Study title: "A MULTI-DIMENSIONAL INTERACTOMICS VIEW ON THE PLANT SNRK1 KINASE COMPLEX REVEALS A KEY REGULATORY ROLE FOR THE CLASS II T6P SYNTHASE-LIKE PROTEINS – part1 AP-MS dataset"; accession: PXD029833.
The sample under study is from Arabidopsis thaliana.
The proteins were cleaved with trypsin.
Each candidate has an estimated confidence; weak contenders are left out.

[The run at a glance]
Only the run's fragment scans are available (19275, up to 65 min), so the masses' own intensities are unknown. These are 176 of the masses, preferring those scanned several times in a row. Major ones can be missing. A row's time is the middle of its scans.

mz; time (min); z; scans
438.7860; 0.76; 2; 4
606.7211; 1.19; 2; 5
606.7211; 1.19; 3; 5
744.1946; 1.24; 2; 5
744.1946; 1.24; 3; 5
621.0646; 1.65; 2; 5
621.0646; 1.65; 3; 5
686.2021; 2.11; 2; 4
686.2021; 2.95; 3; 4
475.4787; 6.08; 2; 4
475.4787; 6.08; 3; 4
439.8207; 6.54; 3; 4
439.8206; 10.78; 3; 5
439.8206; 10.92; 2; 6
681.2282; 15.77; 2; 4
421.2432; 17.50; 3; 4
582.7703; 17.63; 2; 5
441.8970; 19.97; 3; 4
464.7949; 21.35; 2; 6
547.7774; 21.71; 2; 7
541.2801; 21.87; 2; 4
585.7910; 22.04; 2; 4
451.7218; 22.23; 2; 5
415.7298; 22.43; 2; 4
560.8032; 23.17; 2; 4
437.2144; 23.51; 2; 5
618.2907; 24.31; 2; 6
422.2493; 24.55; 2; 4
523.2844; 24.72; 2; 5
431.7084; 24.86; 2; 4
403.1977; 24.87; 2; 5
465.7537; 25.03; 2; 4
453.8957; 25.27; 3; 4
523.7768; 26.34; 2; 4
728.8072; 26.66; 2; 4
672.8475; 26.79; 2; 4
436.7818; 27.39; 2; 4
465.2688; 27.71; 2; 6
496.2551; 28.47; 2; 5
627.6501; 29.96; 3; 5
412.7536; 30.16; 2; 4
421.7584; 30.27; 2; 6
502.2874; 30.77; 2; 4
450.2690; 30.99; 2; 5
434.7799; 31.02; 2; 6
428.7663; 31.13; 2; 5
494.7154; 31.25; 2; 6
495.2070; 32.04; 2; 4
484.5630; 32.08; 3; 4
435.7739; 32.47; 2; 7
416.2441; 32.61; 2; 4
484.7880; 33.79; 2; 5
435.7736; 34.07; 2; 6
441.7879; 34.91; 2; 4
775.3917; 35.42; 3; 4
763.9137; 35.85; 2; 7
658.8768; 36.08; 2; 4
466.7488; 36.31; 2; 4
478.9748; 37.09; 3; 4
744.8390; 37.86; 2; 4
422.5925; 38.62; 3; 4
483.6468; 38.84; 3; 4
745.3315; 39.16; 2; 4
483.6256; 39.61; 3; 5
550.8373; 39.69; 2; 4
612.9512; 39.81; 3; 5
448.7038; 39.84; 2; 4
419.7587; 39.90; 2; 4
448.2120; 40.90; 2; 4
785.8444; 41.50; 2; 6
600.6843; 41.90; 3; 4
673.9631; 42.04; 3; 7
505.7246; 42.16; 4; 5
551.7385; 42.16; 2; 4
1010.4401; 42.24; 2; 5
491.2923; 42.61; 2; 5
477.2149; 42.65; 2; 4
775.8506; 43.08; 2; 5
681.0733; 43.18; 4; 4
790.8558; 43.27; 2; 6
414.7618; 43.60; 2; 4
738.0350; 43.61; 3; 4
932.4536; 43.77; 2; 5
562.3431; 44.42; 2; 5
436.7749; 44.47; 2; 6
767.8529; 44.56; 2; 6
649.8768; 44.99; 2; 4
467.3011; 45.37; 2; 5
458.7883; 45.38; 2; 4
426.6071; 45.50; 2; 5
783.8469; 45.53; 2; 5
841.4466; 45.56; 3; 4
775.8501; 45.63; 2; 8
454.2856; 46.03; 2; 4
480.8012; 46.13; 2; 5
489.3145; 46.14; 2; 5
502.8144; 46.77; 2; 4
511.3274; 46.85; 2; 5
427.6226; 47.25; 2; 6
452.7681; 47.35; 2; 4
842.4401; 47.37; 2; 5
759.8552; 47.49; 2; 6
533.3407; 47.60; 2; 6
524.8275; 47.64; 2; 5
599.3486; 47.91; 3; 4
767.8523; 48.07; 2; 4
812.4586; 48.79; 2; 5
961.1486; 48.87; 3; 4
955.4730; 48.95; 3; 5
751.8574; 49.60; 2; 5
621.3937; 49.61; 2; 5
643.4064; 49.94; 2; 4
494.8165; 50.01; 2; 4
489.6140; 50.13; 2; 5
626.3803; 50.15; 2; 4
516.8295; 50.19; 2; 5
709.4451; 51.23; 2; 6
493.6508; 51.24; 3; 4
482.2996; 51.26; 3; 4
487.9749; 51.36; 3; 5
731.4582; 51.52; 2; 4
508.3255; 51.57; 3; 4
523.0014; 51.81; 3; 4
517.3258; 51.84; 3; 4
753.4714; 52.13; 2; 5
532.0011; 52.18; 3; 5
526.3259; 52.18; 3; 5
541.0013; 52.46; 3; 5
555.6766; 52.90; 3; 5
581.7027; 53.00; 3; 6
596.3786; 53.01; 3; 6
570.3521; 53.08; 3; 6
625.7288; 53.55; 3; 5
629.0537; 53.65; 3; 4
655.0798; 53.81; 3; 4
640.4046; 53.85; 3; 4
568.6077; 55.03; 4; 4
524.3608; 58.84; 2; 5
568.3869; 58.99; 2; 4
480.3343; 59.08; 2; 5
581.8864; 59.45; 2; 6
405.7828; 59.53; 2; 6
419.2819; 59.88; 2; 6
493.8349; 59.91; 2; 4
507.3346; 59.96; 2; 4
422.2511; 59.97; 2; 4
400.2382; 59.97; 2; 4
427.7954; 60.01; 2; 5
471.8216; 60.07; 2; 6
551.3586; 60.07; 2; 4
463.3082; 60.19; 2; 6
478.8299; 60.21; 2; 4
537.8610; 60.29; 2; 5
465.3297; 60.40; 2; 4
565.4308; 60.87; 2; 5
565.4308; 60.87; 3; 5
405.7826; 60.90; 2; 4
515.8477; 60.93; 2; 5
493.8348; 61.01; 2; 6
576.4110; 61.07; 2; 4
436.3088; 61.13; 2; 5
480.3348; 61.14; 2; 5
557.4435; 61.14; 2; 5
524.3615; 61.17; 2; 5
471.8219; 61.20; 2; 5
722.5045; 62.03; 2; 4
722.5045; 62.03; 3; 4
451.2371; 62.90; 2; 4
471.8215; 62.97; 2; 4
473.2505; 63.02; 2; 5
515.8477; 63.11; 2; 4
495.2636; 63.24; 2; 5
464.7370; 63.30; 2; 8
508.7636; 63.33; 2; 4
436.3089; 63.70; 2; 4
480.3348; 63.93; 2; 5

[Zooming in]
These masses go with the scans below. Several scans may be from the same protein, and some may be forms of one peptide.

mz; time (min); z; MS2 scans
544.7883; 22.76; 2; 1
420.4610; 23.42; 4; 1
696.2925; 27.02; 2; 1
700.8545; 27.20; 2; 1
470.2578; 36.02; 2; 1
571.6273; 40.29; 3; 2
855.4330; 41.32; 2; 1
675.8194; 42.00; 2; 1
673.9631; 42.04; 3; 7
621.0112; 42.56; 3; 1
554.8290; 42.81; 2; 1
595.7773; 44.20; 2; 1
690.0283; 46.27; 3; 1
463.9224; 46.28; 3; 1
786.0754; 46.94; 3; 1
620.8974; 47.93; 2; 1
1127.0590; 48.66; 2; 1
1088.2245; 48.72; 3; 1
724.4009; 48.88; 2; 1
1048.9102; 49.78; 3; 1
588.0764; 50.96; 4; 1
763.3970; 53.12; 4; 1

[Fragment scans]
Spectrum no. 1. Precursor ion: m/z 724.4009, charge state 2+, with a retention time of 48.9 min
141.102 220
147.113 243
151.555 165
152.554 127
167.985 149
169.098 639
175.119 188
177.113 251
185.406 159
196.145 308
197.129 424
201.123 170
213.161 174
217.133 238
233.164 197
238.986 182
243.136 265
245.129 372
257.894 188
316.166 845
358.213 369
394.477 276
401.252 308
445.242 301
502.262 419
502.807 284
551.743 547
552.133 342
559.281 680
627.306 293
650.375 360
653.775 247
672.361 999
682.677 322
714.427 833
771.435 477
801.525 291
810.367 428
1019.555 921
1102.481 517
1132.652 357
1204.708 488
Assigned peaks:
y1 +K 147.113
y5 445.242
y6 +G 502.262
y7 +G 559.281
y8 +L 672.361
y9 +V 771.435
y11 +TF 1019.555
y12 +I 1132.652
b2 +AP 169.098
b3 +F 316.166
a2 141.102
int(PFI) 358.213
Peptide matches:
* APFITFVLGGPGSGK (99%)
Protein: Probable UMP-CMP kinase 2 (UMK2, Q6NMK6)

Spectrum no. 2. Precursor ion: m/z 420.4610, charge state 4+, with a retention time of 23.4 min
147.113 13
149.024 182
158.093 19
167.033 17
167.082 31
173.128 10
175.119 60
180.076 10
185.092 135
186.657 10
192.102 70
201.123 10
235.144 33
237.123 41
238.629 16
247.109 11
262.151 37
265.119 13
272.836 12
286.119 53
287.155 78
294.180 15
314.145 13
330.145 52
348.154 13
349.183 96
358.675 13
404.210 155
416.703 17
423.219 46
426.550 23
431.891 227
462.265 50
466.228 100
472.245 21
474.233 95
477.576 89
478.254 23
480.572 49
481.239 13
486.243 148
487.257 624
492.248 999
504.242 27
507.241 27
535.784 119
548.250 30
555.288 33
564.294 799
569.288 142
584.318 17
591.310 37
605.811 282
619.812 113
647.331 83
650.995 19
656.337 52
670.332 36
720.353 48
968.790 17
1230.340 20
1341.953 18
Assigned peaks: nothing assigned
Peptide matches: unknown

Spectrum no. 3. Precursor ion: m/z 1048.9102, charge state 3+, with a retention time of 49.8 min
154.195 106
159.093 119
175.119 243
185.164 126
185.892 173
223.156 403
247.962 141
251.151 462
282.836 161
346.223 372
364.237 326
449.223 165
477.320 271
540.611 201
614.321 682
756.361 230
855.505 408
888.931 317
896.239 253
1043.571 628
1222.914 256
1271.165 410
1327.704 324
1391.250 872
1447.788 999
Assigned peaks:
y1 +R 175.119
y5 614.321
y7 +LK 855.505
y24++ 1391.250
y25++ +I 1447.788
b2 +HL 251.151
b3 +I 364.237
b4 +L 477.320
b3-H2O 346.223
a2 223.156
Peptide matches:
* HLILKEDDIVGILETEDIKDLKPLNDR (60%)
Protein: 20 kDa chaperonin, chloroplastic (CPN20, O65282), if the peptide is right

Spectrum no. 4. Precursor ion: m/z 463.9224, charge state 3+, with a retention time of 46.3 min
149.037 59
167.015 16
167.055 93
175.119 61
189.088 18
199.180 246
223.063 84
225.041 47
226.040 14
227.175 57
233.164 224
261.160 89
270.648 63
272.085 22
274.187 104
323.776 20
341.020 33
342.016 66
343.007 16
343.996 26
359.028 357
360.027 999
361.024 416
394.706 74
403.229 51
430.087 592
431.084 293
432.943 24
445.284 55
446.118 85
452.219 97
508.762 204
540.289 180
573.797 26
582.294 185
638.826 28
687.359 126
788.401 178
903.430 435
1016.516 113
Assigned peaks:
y1 +R 175.119
y2 +V 274.187
y3 +E 403.229
y4 +H 540.289
y4++ 270.648
y5 +F 687.359
y6 +T 788.401
y6++ 394.706
y7 +D 903.430
y7++ 452.219
y8 +L 1016.516
y8++ 508.762
y9++ +F 582.294
b2 +LL 227.175
a2 199.180
Peptide matches:
* LLFLDTFHEVR (99%)
Protein: GBF-interacting protein 1-like (GIP1L, A4FVR1)

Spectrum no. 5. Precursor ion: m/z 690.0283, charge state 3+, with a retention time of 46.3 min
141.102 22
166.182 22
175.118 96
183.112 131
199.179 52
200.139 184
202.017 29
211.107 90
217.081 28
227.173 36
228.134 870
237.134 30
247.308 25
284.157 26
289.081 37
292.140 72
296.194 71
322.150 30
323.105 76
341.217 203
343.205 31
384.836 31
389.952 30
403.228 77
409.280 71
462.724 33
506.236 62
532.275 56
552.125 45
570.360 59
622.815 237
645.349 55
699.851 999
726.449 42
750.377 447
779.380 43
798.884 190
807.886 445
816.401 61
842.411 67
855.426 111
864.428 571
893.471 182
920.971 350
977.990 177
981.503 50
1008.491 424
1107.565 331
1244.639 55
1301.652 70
Assigned peaks:
y1 +R 175.118
y3 +VE 403.228
y4 +E 532.275
y5 +L 645.349
y7 +FT 893.471
y8 +D 1008.491
y9 +V 1107.565
y10 +H 1244.639
y10++ 622.815
y11 +G 1301.652
y12++ +P 699.851
y13++ +T 750.377
y14++ +D 807.886
y15++ +I 864.428
y16++ +I 920.971
y17++ +N 977.990
b2 +IN 228.134
b3 +I 341.217
y14-H2O++ 798.884
y15-H2O++ 855.426
b2-NH3 211.107
a2 200.139
int(II-CO) 199.179
int(DT) 217.081
int(II) 227.173
int(HV) 237.134
int(PGH) 292.140
int(PGHVD) 506.236
Peptide matches:
* INIIDTPGHVDFTLEVER (99%)
Protein: Elongation factor G, chloroplastic (CPEFG, Q9SI75)

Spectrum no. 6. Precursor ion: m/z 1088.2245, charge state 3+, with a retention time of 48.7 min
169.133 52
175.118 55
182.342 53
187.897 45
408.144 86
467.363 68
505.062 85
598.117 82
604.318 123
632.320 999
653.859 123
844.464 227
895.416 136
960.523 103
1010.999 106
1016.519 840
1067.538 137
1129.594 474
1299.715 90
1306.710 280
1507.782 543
Assigned peaks:
y1 +R 175.118
y5 632.320
y7 +IV 844.464
y9 +GD 1016.519
y10 +L 1129.594
y12 +GL 1299.715
b11++ 604.318
b12 +V 1306.710
b12++ 653.859
b14 +SN 1507.782
b19++ 1010.999
b20++ +L 1067.538
Peptide matches:
* LPRPTTEDTPVVSNPTEEGLLGDIVPQTMR (90%)
Protein: hypothetical protein (AXX17_At1g63370, A0A178WAV1)

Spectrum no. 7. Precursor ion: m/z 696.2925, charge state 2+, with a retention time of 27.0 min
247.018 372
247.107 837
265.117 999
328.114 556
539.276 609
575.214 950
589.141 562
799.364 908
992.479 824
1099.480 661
Assigned peaks:
y4 539.276
y6 +ME 799.364
y9 +DNA 1099.480
b5-H2O 575.214
a2 265.117
Peptide matches:
* EYDNAMETYQK (85%)
Protein: Hsp70-Hsp90 organizing protein 2 (HOP2, Q5XEP2)

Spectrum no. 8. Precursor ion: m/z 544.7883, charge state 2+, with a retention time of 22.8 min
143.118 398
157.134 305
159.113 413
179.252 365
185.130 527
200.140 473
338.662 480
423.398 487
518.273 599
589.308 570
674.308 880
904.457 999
Assigned peaks:
y4 518.273
y5 +A 589.308
y8 +TDV 904.457
b2 +AI 185.130
a2 157.134
Peptide matches:
* AITDVATNQR (80%)
Protein: Translocase of chloroplast 33, chloroplastic (TOC33, O23680), if the peptide is right

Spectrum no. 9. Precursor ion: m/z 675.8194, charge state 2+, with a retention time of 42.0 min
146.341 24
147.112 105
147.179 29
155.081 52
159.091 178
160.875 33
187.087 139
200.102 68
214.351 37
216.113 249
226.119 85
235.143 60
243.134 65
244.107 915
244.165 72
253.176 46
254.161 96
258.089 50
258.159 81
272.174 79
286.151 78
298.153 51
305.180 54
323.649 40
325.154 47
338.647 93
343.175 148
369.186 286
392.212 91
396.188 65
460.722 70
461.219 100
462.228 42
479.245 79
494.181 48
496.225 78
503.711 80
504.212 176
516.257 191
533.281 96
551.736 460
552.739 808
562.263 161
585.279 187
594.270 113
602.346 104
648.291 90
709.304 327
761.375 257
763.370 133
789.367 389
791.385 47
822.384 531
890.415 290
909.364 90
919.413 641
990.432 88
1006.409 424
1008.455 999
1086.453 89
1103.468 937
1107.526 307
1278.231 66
Assigned peaks:
y1 +K 147.112
y3 +AS 305.180
y4 +S 392.212
y5 +S 479.245
y6 +D 594.270
y7 +D 709.304
y8 +I 822.384
y9 +W 1008.455
y10 +V 1107.526
b2 +GW 244.107
b3 +V 343.175
y9-NH3++ 496.225
a2 216.113
Imm-W 159.091
Peptide matches:
* GWVWIDDSSASK (99%)
Protein: Mal d 1-associated protein (C24_LOCUS9888, A0A5S9X4G4)

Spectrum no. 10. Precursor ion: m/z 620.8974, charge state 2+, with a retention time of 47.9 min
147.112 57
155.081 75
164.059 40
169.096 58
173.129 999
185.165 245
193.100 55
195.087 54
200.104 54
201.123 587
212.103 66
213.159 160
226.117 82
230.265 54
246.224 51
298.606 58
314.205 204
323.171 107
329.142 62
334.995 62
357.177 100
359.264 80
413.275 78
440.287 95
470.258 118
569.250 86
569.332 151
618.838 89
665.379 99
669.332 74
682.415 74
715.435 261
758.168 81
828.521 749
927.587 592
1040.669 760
Assigned peaks:
y1 +K 147.112
y3 +LV 359.264
y6 +NLE 715.435
y7 +L 828.521
y8 +V 927.587
y9 +I 1040.669
b2 +TV 201.123
b3 +I 314.205
b4 +V 413.275
a2 173.129
int(VI-CO) 185.165
int(VI) 213.159
int(NLE) 357.177
int(IVLN) 440.287
int(LNLE) 470.258
Peptide matches:
* TVIVLNLELVK (99%)
Protein: Peroxisomal and mitochondrial division factor 1 (PMD1, Q9LXR8)

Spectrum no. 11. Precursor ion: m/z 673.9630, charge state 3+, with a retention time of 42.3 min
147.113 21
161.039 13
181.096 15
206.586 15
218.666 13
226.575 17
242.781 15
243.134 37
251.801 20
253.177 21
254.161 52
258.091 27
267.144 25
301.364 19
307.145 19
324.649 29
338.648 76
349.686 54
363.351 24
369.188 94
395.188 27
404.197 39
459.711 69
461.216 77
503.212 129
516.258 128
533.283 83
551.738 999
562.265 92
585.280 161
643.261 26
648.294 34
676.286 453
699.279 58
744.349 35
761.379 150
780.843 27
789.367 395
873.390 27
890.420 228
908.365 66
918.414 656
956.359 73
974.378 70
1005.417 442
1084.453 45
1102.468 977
Assigned peaks: nothing assigned
Peptide matches: not identified

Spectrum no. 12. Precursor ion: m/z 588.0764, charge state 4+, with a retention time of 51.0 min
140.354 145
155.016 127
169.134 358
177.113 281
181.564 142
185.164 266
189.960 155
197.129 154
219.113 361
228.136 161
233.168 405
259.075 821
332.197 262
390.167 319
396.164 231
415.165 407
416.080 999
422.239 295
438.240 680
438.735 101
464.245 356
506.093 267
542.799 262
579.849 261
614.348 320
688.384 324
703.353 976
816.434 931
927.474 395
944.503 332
Assigned peaks:
y3 +QFK 422.239
y6 +GSH 703.353
y7 +I 816.434
y8 +Q 944.503
y11++ +AIV 614.348
b7++ 438.240
y8-NH3 927.474
y8-NH3++ 464.245
a2 233.168
int(PV-CO) 169.134
int(PV) 197.129
int(FA) 219.113
int(VQ) 228.136
int(FAI) 332.197
int(PYE) 390.167
Peptide matches:
* LFKPYEPVFAIVQIGSHQFK with an M+1 precursor (90%)
Protein: Large ribosomal subunit protein bL21m (RPL21M, Q8L9A0)

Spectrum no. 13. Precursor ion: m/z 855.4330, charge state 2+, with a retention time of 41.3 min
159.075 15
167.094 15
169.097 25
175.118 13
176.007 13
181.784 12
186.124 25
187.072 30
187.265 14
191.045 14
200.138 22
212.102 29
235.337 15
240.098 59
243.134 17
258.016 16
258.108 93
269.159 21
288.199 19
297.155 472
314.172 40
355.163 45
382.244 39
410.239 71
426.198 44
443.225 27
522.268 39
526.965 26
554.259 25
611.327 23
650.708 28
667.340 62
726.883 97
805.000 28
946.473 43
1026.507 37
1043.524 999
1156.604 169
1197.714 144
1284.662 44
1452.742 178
Assigned peaks:
y1 +R 175.118
y2 +L 288.199
y5 +GHE 611.327
y8 +TSF 946.473
y9 +P 1043.524
y9++ 522.268
y10 +I 1156.604
y11 +Q 1284.662
y13 +PA 1452.742
y13++ 726.883
b2 +GE 187.072
b3 +A 258.108
b4 +P 355.163
b5 +A 426.198
b6 +Q 554.259
b7 +I 667.340
y9-NH3 1026.507
b3-H2O 240.098
a2 159.075
int(AP) 169.097
int(EL) 243.134
int(PAQ) 297.155
int(PAQI) 410.239
Peptide matches:
* GEAPAQIPTSFGHELR (99%)
Protein: Transcription elongation factor SPT4 homolog 1 (At5g08565, Q8LCQ3)

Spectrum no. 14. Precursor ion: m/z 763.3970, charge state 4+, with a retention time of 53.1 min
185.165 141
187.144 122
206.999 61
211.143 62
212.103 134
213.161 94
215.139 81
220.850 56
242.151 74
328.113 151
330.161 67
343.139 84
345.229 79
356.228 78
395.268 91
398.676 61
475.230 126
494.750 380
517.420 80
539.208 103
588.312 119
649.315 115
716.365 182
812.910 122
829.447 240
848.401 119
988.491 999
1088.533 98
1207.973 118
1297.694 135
Assigned peaks: nothing assigned
Peptide matches: none found

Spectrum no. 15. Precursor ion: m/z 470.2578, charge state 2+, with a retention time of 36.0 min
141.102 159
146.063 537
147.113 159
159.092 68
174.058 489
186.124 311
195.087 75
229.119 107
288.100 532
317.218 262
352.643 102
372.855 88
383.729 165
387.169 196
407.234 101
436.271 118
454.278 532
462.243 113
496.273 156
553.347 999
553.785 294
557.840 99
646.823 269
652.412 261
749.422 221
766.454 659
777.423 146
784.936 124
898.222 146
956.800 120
Assigned peaks:
y1 +K 147.113
y3 +GL 317.218
y4 +H 454.278
y5 +V 553.347
y6 +V 652.412
y7 +N 766.454
y7++ 383.729
b1 +[Acetyl]-M 174.058
b2 +N 288.100
b3 +V 387.169
y7-NH3 749.422
a1 146.063
int(HG) 195.087
Peptide matches:
* [Acetyl]-MNVVHGLK (99%)
Protein: Uncharacterized protein (Q8LC23)

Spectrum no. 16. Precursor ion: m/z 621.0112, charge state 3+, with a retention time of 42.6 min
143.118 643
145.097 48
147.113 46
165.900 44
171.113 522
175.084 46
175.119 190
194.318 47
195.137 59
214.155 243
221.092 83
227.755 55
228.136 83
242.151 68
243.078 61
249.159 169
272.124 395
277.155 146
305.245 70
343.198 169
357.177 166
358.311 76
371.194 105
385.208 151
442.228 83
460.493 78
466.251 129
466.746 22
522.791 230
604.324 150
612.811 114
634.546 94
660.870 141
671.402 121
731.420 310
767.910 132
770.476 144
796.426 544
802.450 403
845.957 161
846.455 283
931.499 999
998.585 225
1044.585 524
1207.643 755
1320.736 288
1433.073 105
Assigned peaks:
y1 +R 175.119
y7 731.420
y8 +A 802.450
y9 +E 931.499
y9++ 466.251
y10 +I 1044.585
y10++ 522.791
y11 +Y 1207.643
y11++ 604.324
y12 +I 1320.736
y12++ 660.870
y14++ +DV 767.910
y15++ +G 796.426
y16++ +V 845.957
b2 +VA 171.113
b5 +VGD 442.228
a2 143.118
int(AVG) 228.136
int(IY-CO) 249.159
int(VGD) 272.124
int(IY) 277.155
int(VGDV) 371.194
int(GDVI) 385.208
y16++ M+1 846.455
Peptide matches:
* VAVGDVIYIEANSGAVKR (99%)
Protein: RuvB-like protein 1 (RIN1, Q9FMR9)

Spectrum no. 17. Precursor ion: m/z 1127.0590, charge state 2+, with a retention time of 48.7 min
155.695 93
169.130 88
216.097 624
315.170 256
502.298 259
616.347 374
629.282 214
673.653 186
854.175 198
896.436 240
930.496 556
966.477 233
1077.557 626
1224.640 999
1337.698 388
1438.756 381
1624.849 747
Assigned peaks:
y4 502.298
y5 +N 616.347
y8 +SNL 930.496
y9 +F 1077.557
y10 +F 1224.640
y11 +L 1337.698
y12 +T 1438.756
y14 +AD 1624.849
b2 +SQ 216.097
b3 +V 315.170
b6 +ANE 629.282
Peptide matches:
* SQVANEADTLFFSNLNNIQK (99%)
Protein: Uncharacterized protein (Q8LC23)

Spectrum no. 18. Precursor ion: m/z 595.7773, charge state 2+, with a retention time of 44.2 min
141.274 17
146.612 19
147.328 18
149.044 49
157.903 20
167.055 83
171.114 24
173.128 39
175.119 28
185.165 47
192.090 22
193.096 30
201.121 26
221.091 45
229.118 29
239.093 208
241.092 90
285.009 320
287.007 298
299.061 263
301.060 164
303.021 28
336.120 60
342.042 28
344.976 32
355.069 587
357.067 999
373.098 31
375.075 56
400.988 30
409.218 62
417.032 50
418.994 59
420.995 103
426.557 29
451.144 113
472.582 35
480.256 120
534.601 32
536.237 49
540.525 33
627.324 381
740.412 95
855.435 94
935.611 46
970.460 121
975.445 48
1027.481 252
Assigned peaks:
y1 +R 175.119
y3 +SF 409.218
y4 +A 480.256
y5 +F 627.324
y6 +I 740.412
y7 +D 855.435
y8 +D 970.460
y9 +G 1027.481
b2 +YG 221.091
b3 +D 336.120
b4 +D 451.144
a2 193.096
Peptide matches:
* YGDDIFASFR (99%)
Protein: hypothetical protein (AT9943_LOCUS18035, A0A7G2F4B1)

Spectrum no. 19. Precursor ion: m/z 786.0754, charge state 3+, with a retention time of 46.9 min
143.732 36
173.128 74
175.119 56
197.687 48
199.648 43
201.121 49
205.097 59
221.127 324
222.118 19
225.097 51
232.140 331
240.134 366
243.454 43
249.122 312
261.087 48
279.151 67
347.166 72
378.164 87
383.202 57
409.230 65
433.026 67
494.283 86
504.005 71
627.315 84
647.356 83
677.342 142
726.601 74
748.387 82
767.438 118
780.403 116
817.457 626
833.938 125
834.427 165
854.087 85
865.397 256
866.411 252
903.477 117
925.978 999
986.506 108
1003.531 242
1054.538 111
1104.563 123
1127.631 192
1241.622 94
Assigned peaks:
y1 +R 175.119
y2 +G 232.140
y3 +D 347.166
y7 817.457
y7++ 409.230
y8 +W 1003.531
y10 +HT 1241.622
y14++ 833.938
y16++ +PS 925.978
y18++ +EK 1054.538
b2 +TF 249.122
b3 +E 378.164
b12++ 677.342
y4-NH3++ 222.118
y8-NH3 986.506
a2 221.127
parent-NH3+++ 780.403
int(SH) 225.097
Peptide matches:
* TFEKPSPIQSHTWPFLLDGR (99%)
Protein: DEAD-box ATP-dependent RNA helicase 5 (RH5, Q9C551)

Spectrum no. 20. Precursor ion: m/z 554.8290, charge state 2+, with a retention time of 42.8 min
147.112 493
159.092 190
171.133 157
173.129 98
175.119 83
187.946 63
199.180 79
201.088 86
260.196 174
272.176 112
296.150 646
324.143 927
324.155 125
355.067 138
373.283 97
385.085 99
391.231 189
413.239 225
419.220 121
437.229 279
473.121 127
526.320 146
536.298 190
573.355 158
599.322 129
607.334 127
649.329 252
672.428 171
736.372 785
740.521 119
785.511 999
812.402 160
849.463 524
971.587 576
Assigned peaks:
y1 +K 147.112
y2 +I 260.196
y3 +I 373.283
y5 +AE 573.355
y6 +V 672.428
y7 +I 785.511
y8 +W 971.587
b2 +HW 324.143
b3 +I 437.229
b4 +V 536.298
b5 +A 607.334
b6 +E 736.372
b7 +I 849.463
b3-H2O 419.220
a2 296.150
int(AE) 201.088
int(IVAE) 413.239
Imm-W 159.092
Peptide matches:
* HWIVAEIIK (99%)
Protein: Small ribosomal subunit protein uS17c (AN1_LOCUS4058, A0A654EH23)

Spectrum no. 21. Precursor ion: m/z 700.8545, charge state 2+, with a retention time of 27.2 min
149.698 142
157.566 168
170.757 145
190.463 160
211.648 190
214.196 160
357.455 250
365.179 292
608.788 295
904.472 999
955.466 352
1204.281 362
Assigned peaks: nothing assigned
Peptide matches: no reliable match

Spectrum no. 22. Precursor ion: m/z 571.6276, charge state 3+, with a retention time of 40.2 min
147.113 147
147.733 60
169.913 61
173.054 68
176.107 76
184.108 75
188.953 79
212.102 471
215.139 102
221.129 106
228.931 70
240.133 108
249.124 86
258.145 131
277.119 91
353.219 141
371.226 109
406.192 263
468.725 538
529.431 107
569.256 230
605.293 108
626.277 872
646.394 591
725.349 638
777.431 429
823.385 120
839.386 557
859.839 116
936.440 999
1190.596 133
Assigned peaks:
y1 +K 147.113
y4 +GSD 406.192
y5 +Y 569.256
y6 +G 626.277
y7 +V 725.349
y8 +N 839.386
y9 +P 936.440
y9++ 468.725
b6 646.394
b7 +M 777.431
int(PN-CO) 184.108
int(PN) 212.102
int(TL) 215.139
int(GVT-H2O) 240.133
int(GVT) 258.145
int(GVTL) 371.226
Peptide matches:
* FKGVTLMPNVGYGSDK (99%)
Protein: Large ribosomal subunit protein eL32z (RPL32A, P49211) (or a close relative)

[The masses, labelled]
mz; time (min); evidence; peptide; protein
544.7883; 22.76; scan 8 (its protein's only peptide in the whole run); AITDVATNQR (uncertain); TOC33, if the peptide is right (rests on one peptide)
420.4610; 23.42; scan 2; unknown; -
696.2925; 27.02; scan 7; EYDNAMETYQK; HOP2
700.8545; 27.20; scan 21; unknown; -
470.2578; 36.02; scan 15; [Acetyl]-MNVVHGLK; Uncharacterized protein (Q8LC23)
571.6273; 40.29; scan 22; FKGVTLMPNVGYGSDK; RPL32A (or a close relative)
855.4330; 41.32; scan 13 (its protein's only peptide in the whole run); GEAPAQIPTSFGHELR; At5g08565 (rests on one peptide)
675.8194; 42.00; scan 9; GWVWIDDSSASK; Mal d 1-associated protein (A0A5S9X4G4)
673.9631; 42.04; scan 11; unknown; -
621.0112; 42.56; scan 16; VAVGDVIYIEANSGAVKR; RIN1
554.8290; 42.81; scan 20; HWIVAEIIK; Small ribosomal subunit protein uS17c (A0A654EH23)
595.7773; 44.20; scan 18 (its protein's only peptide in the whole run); YGDDIFASFR; hypothetical protein (A0A7G2F4B1) (rests on one peptide)
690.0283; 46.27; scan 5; INIIDTPGHVDFTLEVER; CPEFG
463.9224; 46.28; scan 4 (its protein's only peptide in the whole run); LLFLDTFHEVR; GIP1L (rests on one peptide)
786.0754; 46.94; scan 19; TFEKPSPIQSHTWPFLLDGR; RH5
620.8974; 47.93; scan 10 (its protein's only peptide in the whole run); TVIVLNLELVK; PMD1 (rests on one peptide)
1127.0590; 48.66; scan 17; SQVANEADTLFFSNLNNIQK; Uncharacterized protein (Q8LC23)
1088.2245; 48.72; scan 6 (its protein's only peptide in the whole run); LPRPTTEDTPVVSNPTEEGLLGDIVPQTMR; hypothetical protein (A0A178WAV1) (rests on one peptide)
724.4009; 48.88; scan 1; APFITFVLGGPGSGK; UMK2
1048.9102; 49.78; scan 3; HLILKEDDIVGILETEDIKDLKPLNDR (uncertain); CPN20, if the peptide is right
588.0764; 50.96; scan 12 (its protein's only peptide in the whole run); LFKPYEPVFAIVQIGSHQFK with an M+1 precursor; RPL21M (rests on one peptide)
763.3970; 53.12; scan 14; unknown; -

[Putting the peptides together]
- Scans 15 and 17: 2 peptides of Uncharacterized protein (Q8LC23). These scans cover residues 1-8 and 29-48 of its 77 residues.